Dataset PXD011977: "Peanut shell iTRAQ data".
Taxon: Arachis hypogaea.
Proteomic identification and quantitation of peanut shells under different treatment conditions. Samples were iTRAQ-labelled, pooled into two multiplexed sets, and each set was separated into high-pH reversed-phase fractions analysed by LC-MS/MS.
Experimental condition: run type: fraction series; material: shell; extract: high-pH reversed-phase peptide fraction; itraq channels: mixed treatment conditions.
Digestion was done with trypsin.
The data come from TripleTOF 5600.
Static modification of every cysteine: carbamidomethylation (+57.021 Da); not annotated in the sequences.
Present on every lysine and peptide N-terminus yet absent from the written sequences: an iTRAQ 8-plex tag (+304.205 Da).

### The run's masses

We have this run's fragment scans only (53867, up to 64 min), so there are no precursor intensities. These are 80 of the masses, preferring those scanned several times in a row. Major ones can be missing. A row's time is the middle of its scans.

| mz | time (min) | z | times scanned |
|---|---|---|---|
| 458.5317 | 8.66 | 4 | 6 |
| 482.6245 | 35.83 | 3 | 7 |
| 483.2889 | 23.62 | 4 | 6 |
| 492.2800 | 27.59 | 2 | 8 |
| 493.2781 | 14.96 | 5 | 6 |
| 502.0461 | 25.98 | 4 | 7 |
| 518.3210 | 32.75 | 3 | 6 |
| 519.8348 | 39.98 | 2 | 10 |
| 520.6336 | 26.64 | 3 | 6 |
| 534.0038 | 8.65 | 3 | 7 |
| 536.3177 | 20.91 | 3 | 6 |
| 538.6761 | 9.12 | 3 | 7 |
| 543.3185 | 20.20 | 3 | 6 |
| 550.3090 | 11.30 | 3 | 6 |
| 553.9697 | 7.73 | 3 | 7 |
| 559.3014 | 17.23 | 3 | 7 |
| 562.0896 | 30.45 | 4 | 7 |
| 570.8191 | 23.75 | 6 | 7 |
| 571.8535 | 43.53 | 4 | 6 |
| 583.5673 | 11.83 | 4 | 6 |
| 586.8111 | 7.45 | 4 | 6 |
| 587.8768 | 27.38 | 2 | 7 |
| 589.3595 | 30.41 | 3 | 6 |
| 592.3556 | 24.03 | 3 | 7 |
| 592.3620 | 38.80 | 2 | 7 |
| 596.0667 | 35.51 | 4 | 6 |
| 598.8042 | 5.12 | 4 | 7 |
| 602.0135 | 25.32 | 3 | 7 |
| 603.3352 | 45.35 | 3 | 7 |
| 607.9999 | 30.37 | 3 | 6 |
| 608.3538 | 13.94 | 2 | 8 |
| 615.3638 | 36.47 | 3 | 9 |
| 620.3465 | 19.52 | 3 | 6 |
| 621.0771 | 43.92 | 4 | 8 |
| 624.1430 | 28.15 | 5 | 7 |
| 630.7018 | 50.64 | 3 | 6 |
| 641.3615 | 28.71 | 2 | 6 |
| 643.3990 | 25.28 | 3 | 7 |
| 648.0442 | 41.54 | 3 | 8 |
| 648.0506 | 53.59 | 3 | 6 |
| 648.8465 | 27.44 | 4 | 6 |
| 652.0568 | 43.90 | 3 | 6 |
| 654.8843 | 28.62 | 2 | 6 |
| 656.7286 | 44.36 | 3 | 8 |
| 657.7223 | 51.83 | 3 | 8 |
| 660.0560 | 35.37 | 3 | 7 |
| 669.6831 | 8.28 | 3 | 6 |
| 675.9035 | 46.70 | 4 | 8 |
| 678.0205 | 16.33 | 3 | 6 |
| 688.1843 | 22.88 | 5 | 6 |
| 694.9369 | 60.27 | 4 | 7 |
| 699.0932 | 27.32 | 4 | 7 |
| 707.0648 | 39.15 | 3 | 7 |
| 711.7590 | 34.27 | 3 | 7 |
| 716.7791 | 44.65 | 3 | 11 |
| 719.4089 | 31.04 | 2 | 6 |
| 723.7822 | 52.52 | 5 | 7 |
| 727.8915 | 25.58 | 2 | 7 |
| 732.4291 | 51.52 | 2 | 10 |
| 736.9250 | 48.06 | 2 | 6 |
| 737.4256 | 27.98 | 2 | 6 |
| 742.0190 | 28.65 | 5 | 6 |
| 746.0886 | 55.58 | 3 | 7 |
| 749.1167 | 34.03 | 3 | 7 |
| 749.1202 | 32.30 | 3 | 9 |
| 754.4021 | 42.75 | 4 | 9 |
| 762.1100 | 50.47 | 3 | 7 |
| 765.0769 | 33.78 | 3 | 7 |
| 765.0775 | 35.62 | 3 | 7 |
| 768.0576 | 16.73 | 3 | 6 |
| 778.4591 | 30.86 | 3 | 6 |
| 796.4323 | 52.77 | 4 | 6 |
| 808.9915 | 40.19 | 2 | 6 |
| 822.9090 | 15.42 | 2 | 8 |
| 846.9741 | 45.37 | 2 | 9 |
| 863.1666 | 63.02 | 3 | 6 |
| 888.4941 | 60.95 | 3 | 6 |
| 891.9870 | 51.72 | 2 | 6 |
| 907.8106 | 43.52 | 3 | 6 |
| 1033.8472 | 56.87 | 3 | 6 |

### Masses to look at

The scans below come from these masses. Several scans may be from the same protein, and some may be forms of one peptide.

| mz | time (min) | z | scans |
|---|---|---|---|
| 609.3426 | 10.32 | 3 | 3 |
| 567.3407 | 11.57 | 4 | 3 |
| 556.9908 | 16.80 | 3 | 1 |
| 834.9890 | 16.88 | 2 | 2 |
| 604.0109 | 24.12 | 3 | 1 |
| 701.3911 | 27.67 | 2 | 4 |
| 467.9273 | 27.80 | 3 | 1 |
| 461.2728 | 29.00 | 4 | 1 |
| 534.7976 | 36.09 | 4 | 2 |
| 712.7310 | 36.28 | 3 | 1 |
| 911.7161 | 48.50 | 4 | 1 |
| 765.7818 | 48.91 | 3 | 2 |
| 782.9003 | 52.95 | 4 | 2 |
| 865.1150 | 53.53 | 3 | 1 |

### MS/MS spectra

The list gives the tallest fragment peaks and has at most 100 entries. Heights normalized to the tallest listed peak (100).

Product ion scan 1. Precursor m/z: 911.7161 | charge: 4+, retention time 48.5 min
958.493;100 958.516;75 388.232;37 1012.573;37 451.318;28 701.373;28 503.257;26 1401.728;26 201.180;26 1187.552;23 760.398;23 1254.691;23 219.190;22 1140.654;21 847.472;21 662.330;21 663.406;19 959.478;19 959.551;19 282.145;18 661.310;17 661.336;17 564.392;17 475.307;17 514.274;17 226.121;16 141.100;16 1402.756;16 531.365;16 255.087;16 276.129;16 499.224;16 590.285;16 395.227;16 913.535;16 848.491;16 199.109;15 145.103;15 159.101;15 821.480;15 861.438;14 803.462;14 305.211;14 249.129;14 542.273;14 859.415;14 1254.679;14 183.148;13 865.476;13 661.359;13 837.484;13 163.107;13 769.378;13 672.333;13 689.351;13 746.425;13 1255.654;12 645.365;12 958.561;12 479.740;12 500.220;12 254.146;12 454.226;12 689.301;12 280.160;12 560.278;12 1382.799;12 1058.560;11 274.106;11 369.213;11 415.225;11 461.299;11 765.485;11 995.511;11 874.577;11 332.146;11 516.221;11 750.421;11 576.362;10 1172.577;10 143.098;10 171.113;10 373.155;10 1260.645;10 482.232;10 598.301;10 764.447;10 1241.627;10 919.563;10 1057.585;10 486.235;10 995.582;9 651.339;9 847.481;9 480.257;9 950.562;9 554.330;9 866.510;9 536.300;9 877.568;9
What it could be:
#1 GLTSTTFQNFPLSFDEPQASDVPTVASNNVR (confidence 65%)
Assigned peaks:
  305.211 cleaved tag
  388.232 y3
  576.362 b3
  663.406 b4
  746.425 b5-18
  764.447 b5
  769.378 y15-17^2
  847.481 b6-18
  865.476 b6
  1012.573 b7
  1241.627 y12-17
  1254.679 b9
  1401.728 b10

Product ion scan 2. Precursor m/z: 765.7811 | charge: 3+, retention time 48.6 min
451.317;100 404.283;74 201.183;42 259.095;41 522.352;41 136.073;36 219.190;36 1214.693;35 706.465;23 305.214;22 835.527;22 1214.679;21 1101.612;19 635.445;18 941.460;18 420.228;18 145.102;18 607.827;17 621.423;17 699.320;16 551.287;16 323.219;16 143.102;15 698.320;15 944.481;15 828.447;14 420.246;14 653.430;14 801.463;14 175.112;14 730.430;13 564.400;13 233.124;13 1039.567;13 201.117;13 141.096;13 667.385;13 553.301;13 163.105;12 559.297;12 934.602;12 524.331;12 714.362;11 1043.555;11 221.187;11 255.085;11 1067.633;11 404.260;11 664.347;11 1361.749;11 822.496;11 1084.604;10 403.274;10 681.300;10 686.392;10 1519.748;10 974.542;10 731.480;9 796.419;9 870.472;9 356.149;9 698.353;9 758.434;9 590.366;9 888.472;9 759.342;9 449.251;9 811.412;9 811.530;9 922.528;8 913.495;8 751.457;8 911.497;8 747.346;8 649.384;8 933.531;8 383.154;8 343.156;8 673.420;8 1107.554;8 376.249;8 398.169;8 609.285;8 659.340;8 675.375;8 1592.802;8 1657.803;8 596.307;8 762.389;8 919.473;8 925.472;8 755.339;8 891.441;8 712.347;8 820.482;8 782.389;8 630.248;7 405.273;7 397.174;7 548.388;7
What it could be:
#1 VPANN[+0.9840]SVNLFVEALAK (confidence 60%)
#2 VPAN[+0.9840]NSVNLFVEALAK (confidence 35%)
Same sequence; the site is what is uncertain.
Assigned peaks for the leading candidate:
  305.214 cleaved tag
  398.169 internal-PANN[+0.9840]
  404.283 b1
  451.317 y1
  522.352 y2
  635.445 y3
  706.465 y4
  835.527 y5
  870.472 b6-18
  888.472 b6
  934.602 y6
  1101.612 b8
  1214.679 b9
  1361.749 b10

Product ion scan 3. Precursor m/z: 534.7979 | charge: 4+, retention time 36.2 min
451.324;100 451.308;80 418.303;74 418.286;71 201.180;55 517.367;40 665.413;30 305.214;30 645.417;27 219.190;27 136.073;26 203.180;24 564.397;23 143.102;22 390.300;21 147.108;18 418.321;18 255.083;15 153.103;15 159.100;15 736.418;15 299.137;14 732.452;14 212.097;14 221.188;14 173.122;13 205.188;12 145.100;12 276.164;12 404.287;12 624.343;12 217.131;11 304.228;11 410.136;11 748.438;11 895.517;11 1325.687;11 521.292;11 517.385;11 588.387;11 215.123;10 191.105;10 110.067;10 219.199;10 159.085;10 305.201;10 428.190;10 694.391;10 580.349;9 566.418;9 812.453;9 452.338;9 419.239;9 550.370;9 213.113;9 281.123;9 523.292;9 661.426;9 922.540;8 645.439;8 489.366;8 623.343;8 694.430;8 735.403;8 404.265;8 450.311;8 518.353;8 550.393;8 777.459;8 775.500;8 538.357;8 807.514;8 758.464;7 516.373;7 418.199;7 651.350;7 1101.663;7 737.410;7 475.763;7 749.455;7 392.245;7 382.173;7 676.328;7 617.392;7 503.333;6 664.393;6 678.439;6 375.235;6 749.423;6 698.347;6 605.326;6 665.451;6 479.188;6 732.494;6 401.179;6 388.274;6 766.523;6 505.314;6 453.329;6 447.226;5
What it could be:
#1 LVQSPNSFFM[+15.9949]DVK (confidence 99%)
Assigned peaks:
  281.123 internal-SPN-18
  299.137 internal-SPN
  305.214 cleaved tag
  390.300 a1
  418.303 b1
  451.324 y1
  489.366 a2
  517.367 b2
  550.393 y2
  645.417 b3
  665.413 y3
  732.452 b4
  812.453 y4

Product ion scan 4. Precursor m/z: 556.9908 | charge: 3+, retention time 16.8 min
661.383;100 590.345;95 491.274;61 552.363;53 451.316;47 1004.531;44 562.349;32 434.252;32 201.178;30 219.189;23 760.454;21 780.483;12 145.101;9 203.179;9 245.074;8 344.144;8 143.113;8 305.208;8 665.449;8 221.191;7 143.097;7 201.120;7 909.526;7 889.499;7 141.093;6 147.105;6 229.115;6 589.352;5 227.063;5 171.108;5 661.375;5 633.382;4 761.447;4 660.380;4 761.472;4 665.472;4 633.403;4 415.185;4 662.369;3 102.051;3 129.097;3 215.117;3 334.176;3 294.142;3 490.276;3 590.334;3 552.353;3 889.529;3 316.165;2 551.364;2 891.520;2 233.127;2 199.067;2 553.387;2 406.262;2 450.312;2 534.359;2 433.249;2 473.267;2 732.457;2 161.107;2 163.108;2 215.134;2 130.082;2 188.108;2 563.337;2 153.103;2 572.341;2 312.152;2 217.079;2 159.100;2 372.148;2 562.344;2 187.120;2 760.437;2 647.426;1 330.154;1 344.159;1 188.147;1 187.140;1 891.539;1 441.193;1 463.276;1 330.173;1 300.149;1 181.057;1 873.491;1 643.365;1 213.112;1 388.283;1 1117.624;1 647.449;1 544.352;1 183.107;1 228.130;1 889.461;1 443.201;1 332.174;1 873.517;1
What it could be:
#1 EGVAVEDLTK (confidence 99%)
Assigned peaks:
  344.144 internal-VED
  406.262 a1
  415.185 internal-AVED
  434.252 b1
  451.316 y1
  463.276 a2
  473.267 b2-18
  491.274 b2
  534.359 y2-18
  552.363 y2
  562.349 a3
  572.341 b3-18
  590.345 b3
  643.365 b4-18
  647.449 y3-18
  661.383 b4
  665.449 y3
  732.457 a5
  760.454 b5
  780.483 y4
  889.499 b6
  891.520 y5-18
  909.526 y5
  1004.531 b7
  1117.624 b8

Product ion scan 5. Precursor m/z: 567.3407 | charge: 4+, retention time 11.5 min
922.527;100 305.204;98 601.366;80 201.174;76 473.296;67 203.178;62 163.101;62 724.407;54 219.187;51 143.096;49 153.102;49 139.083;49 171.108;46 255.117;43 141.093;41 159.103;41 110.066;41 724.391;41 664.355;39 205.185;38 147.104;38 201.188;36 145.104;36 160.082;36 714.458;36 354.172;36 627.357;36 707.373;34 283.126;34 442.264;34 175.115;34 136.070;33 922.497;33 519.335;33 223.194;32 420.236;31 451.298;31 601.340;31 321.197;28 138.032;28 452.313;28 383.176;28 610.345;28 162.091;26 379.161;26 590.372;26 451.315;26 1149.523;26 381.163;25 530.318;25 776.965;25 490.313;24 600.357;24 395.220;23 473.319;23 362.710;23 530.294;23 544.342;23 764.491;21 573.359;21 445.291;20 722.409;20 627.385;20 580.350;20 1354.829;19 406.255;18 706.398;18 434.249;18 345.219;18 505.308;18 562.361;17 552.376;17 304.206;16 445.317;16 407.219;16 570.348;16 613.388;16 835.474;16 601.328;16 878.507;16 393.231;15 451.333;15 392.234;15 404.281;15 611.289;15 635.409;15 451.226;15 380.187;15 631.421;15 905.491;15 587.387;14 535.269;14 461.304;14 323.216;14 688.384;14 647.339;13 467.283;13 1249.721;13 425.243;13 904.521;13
What it could be:
#1 PAQLPTKPTPPGQAVR (confidence 99%)
Assigned peaks:
  345.219 y3
  362.710 y7^2
  473.296 b2
  573.359 a3
  601.366 b3
  627.357 y6
  707.373 y7-17
  714.458 b4
  724.407 y7
  776.965 y12^2
  905.491 y9-17
  922.497 y9
  1354.829 y10

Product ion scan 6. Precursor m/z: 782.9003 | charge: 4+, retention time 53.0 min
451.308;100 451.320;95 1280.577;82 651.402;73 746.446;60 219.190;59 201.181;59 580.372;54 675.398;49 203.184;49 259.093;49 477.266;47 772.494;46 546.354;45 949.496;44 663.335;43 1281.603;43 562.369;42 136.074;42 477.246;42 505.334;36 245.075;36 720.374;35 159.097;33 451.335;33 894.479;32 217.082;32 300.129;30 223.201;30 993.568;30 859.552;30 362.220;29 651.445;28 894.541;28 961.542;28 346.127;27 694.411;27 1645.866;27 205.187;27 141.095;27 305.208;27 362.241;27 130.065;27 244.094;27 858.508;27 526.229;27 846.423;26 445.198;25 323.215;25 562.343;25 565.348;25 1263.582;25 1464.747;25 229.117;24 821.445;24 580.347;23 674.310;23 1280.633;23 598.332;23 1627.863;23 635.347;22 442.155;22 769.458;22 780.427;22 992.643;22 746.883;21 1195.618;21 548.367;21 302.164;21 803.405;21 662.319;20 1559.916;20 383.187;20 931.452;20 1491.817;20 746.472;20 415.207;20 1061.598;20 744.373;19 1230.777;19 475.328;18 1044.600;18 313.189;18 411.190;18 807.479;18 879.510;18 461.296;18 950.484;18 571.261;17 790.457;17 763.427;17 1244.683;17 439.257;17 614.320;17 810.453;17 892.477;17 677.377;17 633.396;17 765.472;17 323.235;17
What it could be:
#1 GN[+0.9840]WGTQSDEIAQVTDEVVNEAEK (confidence 98%)
Assigned peaks:
  313.189 internal-IAQ
  346.127 internal-TDE
  362.241 b1
  445.198 internal-SDEI
  451.320 y1
  477.266 b2
  562.343 y2-18
  580.372 y2
  633.396 y3-18
  635.347 a3
  651.402 y3
  663.335 b3
  720.374 b4
  763.427 y4-17
  780.427 y4
  803.405 b5-18
  894.479 y5
  931.452 b6-18
  993.568 y6
  1280.577 b9

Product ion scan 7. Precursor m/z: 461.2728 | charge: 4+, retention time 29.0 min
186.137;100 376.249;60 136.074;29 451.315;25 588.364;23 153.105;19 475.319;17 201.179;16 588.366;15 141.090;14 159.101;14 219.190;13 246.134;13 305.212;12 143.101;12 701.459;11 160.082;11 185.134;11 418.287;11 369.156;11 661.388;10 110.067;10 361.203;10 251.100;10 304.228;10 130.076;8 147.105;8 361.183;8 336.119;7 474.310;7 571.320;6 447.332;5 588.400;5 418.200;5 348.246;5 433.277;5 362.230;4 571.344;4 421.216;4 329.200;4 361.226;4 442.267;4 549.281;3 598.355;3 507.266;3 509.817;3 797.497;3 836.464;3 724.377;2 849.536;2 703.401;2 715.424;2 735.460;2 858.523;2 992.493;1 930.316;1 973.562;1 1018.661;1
What it could be:
#1 AVADYGLFLHK (confidence 90%)
Assigned peaks:
  136.074 imm(Y)
  305.212 cleaved tag
  336.119 internal-DYG
  376.249 b1
  451.315 y1
  475.319 b2
  509.817 y6^2
  571.344 y2-17
  588.366 y2
  661.388 b4
  701.459 y3

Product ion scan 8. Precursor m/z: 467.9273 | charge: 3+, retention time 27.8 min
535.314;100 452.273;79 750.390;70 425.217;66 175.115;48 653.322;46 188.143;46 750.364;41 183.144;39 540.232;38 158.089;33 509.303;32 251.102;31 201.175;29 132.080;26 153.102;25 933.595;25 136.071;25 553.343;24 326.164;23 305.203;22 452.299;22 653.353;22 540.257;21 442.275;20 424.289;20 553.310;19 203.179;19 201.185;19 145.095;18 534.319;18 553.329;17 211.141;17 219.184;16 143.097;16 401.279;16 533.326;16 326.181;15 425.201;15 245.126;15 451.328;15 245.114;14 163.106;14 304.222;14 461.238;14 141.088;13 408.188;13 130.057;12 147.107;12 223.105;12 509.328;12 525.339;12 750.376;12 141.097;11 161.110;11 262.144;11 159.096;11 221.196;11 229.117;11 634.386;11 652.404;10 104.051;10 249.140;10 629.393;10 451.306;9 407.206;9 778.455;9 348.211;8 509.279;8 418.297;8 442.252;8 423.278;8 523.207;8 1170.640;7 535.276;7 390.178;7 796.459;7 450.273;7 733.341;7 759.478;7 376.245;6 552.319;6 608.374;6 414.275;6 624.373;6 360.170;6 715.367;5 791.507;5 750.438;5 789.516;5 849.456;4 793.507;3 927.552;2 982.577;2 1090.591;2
What it could be:
#1 FTVPLDYSR (confidence 99%)
Assigned peaks:
  245.126 y2-17
  407.206 y3-18
  408.188 y3-17
  424.289 a1
  425.217 y3
  452.273 b1
  523.207 y4-17
  525.339 a2
  535.314 b2-18
  540.232 y4
  553.329 b2
  634.386 b3-18
  652.404 b3
  653.322 y5
  733.341 y6-17
  750.376 y6
  849.456 y7

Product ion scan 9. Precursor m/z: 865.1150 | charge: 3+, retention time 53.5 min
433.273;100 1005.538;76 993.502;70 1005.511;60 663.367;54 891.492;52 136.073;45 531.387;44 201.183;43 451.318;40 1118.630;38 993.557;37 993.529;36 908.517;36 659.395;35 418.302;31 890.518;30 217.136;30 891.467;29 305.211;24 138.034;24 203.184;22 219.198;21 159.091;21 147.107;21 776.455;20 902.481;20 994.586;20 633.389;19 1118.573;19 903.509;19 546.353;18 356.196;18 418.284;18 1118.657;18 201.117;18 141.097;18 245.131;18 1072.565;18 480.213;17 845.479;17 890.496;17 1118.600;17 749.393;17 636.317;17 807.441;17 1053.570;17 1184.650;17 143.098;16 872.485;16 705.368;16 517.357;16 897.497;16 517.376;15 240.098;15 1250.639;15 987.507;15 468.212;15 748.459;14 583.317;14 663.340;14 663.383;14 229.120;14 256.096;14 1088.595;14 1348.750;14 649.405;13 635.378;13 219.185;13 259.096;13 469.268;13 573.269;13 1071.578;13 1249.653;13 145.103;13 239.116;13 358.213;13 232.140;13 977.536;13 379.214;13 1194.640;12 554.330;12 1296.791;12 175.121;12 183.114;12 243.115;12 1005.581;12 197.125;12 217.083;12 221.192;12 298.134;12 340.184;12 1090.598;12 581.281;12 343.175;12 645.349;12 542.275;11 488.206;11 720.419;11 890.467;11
What it could be:
#1 QLSSSTYLSEAEPFLEQFGR (confidence 99%)
Assigned peaks:
  136.073 imm(Y)
  175.121 y1
  232.140 y2
  305.211 cleaved tag
  358.213 internal-PFL
  379.214 y3
  433.273 b1
  546.353 b2
  633.389 b3
  636.317 y5
  720.419 b4
  749.393 y6
  807.441 b5
  890.496 b6-18
  891.467 b6-17
  908.517 b6
  993.502 y8
  1053.570 b7-18
  1071.578 b7
  1184.650 b8

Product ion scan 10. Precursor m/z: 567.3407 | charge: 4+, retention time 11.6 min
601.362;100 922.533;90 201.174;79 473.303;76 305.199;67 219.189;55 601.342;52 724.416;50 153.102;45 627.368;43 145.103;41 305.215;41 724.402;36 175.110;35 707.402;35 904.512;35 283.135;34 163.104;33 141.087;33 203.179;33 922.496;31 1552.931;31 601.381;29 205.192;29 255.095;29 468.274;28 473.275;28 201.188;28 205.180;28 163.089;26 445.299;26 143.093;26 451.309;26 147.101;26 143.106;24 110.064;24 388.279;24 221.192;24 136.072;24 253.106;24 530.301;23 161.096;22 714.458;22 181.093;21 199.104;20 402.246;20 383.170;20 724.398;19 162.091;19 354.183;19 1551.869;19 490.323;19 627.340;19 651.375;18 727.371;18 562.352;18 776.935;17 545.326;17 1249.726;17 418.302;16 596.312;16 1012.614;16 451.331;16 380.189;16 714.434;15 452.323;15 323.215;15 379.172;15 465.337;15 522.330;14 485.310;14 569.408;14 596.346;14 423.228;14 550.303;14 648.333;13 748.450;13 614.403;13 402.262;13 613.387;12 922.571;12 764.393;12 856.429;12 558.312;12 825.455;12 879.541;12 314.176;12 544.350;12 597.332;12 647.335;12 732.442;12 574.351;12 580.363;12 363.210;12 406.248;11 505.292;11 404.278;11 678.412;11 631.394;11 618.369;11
The same precursor as scan 5 and at about the same time. The peaks in common include scan 5's b2, b3, y6, y7 and y9.
What it could be:
#1 PAQLPTKPTPPGQAVR (confidence 99%)
Assigned peaks:
  314.176 y6^2
  380.189 internal-PPGQ
  402.262 b1
  445.299 a2
  473.275 y4
  473.303 b2
  530.301 y5
  601.362 b3
  627.368 y6
  714.434 b4
  724.416 y7
  825.455 y8
  904.512 y9-18
  922.496 y9
  1552.931 y12

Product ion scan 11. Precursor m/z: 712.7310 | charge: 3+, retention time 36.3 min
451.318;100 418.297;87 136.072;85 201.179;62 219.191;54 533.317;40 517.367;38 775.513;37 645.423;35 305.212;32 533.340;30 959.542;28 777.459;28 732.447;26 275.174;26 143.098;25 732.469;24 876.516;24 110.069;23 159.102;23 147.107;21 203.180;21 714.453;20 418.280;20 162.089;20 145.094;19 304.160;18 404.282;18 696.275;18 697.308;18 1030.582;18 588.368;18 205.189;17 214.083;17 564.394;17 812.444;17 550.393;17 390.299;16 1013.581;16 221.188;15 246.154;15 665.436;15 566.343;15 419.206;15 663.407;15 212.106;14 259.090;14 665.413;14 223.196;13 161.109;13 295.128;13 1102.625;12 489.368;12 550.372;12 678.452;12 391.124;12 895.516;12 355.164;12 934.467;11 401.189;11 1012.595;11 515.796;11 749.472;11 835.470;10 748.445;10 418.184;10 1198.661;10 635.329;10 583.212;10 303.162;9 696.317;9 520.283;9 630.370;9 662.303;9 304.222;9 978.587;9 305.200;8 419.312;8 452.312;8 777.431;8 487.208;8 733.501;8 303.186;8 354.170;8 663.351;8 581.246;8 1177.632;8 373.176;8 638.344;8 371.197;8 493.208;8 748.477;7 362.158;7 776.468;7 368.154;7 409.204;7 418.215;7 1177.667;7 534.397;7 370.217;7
The same neutral mass as scan 3, in a different charge state and at about the same time. Recurring here: scan 3's b1, b2, b3, b4, y1, y2, y3 and y4.
What it could be:
#1 LVQSPNSFFM[+15.9949]DVK (confidence 99%)
Assigned peaks:
  305.212 cleaved tag
  390.299 a1
  418.297 b1
  451.318 y1
  489.368 a2
  517.367 b2
  550.393 y2
  645.423 b3
  665.413 y3
  714.453 b4-18
  732.447 b4
  812.444 y4
  895.516 y5-64
  1030.582 b7
  1177.667 b8

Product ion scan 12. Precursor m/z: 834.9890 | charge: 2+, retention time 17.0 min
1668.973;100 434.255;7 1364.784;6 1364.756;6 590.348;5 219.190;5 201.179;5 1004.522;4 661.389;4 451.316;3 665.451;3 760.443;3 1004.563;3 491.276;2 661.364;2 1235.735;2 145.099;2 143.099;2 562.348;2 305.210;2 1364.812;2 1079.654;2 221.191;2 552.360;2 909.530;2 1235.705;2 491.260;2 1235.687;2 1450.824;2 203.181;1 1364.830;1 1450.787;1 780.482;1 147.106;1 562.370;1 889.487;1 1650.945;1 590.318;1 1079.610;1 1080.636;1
Same neutral mass as scan 4, in a different charge state and at about the same time. The peaks in common include that scan's b5, b6, b7, y1, y2, y3, y4 and y5.
What it could be:
#1 EGVAVEDLTK (confidence 99%)
Assigned peaks:
  305.210 cleaved tag
  434.255 b1
  451.316 y1
  491.276 b2
  552.360 y2
  562.348 a3
  590.348 b3
  661.389 b4
  665.451 y3
  760.443 b5
  780.482 y4
  889.487 b6
  909.530 y5
  1004.522 b7
  1079.610 y7
  1235.705 y9

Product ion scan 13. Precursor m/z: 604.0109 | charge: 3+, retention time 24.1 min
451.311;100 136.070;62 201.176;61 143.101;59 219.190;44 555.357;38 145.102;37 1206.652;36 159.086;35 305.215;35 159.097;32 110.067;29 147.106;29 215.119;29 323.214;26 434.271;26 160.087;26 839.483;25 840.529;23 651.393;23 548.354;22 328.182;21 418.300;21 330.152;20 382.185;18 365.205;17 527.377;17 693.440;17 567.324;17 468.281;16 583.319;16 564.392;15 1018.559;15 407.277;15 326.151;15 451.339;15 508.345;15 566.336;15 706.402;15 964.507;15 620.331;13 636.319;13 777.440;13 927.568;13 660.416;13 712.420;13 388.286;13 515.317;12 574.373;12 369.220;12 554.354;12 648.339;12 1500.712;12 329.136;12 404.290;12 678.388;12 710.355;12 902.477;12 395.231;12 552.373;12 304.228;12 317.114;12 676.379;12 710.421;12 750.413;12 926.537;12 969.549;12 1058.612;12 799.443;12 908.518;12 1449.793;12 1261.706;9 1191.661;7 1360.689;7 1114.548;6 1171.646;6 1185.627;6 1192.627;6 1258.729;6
What it could be: none found

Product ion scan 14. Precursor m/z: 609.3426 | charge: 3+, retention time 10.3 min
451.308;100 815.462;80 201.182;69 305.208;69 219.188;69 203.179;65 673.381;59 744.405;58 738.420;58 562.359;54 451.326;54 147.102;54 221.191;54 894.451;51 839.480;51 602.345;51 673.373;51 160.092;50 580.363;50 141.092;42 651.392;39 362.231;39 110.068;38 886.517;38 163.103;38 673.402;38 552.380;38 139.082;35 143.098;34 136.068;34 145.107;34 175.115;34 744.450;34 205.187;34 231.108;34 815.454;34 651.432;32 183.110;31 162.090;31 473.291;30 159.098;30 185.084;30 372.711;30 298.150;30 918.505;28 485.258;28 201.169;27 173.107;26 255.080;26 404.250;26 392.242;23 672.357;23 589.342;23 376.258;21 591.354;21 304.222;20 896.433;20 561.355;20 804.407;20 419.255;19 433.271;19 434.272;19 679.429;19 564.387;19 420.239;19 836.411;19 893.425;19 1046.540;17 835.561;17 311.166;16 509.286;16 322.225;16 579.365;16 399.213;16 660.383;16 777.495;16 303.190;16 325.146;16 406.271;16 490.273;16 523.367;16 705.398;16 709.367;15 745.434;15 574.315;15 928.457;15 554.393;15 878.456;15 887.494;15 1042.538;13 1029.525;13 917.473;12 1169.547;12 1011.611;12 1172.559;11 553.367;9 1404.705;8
What it could be:
#1 PAEAAAATTSAEK (confidence 99%)
Assigned peaks:
  420.239 y5^2
  451.326 y1
  562.359 y2-18
  580.363 y2
  602.345 b3
  651.392 y3
  673.381 b4
  738.420 y4
  744.405 b5
  815.454 b6
  839.480 y5

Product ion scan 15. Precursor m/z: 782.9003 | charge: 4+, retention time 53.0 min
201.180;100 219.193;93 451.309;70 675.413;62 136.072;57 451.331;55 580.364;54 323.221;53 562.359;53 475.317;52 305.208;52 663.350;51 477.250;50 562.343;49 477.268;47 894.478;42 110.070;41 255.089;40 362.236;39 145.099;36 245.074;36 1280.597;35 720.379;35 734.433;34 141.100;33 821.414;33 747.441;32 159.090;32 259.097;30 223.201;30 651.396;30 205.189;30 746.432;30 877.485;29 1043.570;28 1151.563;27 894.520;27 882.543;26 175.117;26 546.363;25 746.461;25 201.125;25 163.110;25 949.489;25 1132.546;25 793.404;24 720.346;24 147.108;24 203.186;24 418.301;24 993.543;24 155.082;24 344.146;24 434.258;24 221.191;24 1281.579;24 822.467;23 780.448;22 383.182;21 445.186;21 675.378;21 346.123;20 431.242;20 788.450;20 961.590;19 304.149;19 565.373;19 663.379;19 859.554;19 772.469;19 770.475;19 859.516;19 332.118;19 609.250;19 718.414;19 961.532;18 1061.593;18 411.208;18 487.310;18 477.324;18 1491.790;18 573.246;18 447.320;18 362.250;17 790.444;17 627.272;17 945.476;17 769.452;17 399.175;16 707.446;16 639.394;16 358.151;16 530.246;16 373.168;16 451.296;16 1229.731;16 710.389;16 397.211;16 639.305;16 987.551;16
The same precursor as scan 6 and at about the same time. Shared peaks include that scan's b1, b2, b3, b4, b9, y2, y3 and y5.
What it could be:
#1 GN[+0.9840]WGTQSDEIAQVTDEVVNEAEK (confidence 90%)
Assigned peaks:
  159.090 imm(W)
  362.236 b1
  477.268 b2
  562.343 y2-18
  580.364 y2
  651.396 y3
  663.350 b3
  720.379 b4
  780.448 y4
  821.414 b5
  894.478 y5
  949.489 b6
  993.543 y6
  1280.597 b9

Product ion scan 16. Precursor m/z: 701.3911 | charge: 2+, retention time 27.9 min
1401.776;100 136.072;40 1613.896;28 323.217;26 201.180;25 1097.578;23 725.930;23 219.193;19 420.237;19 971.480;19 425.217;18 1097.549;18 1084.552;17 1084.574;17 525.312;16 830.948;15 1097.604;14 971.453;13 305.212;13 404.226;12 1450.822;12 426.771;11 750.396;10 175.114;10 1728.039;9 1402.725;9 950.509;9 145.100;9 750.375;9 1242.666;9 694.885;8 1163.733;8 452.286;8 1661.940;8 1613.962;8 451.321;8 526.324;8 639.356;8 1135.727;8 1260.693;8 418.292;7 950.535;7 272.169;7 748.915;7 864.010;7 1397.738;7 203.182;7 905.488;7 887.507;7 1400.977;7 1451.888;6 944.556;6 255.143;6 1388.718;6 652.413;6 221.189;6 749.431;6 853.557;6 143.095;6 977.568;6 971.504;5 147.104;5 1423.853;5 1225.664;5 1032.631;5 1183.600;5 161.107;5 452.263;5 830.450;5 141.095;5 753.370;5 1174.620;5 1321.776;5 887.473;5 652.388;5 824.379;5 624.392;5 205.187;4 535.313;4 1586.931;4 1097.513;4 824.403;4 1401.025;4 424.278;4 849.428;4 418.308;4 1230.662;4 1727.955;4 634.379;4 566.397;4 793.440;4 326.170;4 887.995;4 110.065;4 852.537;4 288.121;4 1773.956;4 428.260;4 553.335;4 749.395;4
Same neutral mass as scan 8, at another charge and at about the same time. The peaks in common include that scan's b2, y3 and y6.
What it could be:
#1 FTVPLDYSR (confidence 90%)
Assigned peaks:
  305.212 cleaved tag
  424.278 a1
  425.217 y3
  452.286 b1
  535.313 b2-18
  553.335 b2
  624.392 a3
  634.379 b3-18
  652.388 b3
  750.375 y6
  950.509 y8
  977.568 b6
  1401.776 parent

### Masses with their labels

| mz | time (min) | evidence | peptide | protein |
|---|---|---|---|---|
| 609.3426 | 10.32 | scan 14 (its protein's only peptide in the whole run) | PAEAAAATTSAEK | Plasma membrane-associated cation-binding protein (A0A444ZGE9) (rests on one peptide) |
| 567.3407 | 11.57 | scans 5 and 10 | PAQLPTKPTPPGQAVR | Hyaluronan/mRNA-binding protein domain-containing protein (A0A445DC77) |
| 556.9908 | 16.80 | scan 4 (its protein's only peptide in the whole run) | EGVAVEDLTK | Stress-response A/B barrel domain-containing protein (A0A444Y7G3) (rests on one peptide) |
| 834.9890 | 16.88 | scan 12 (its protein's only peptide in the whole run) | EGVAVEDLTK | Stress-response A/B barrel domain-containing protein (A0A444Y7G3) (rests on one peptide) |
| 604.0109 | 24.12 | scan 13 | unknown | - |
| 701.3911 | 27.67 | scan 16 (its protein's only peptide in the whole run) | FTVPLDYSR | Uncharacterized protein (A0A444ZMZ6) (rests on one peptide) |
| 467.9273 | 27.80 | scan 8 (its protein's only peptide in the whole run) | FTVPLDYSR | Uncharacterized protein (A0A444ZMZ6) (rests on one peptide) |
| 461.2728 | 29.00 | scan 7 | AVADYGLFLHK | tRNA ligase phosphodiesterase domain-containing protein (A0A445AA80) |
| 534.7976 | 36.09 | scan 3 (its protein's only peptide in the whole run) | LVQSPNSFFM[+15.9949]DVK | 40S ribosomal protein S27 (A0A445BWT3) (rests on one peptide) |
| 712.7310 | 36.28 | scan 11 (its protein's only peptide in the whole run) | LVQSPNSFFM[+15.9949]DVK | 40S ribosomal protein S27 (A0A445BWT3) (rests on one peptide) |
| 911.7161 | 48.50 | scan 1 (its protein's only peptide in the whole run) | GLTSTTFQNFPLSFDEPQASDVPTVASNNVR (uncertain) | BSD domain-containing protein (A0A444Z417), if the peptide is right (rests on one peptide) |
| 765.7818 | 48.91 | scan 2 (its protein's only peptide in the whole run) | VPANN[+0.9840]SVNLFVEALAK (site uncertain) | Glutathione synthetase (A0A444YK58) (rests on one peptide) |
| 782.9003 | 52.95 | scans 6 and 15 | GN[+0.9840]WGTQSDEIAQVTDEVVNEAEK | Hyaluronan/mRNA-binding protein domain-containing protein (A0A445DC77) |
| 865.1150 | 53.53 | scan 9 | QLSSSTYLSEAEPFLEQFGR | tRNA ligase phosphodiesterase domain-containing protein (A0A445AA80) |

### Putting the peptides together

- Scans 5, 6, 10 and 15: 2 peptides of Hyaluronan/mRNA-binding protein domain-containing protein (Ahy_A04g017818, A0A445DC77). These scans cover residues 55-70 and 184-206 of its 366 residues.
- Scans 7 and 9: 2 peptides of tRNA ligase phosphodiesterase domain-containing protein (Ahy_B03g068479, A0A445AA80). These scans cover residues 681-700 and 1087-1097 of its 1179 residues.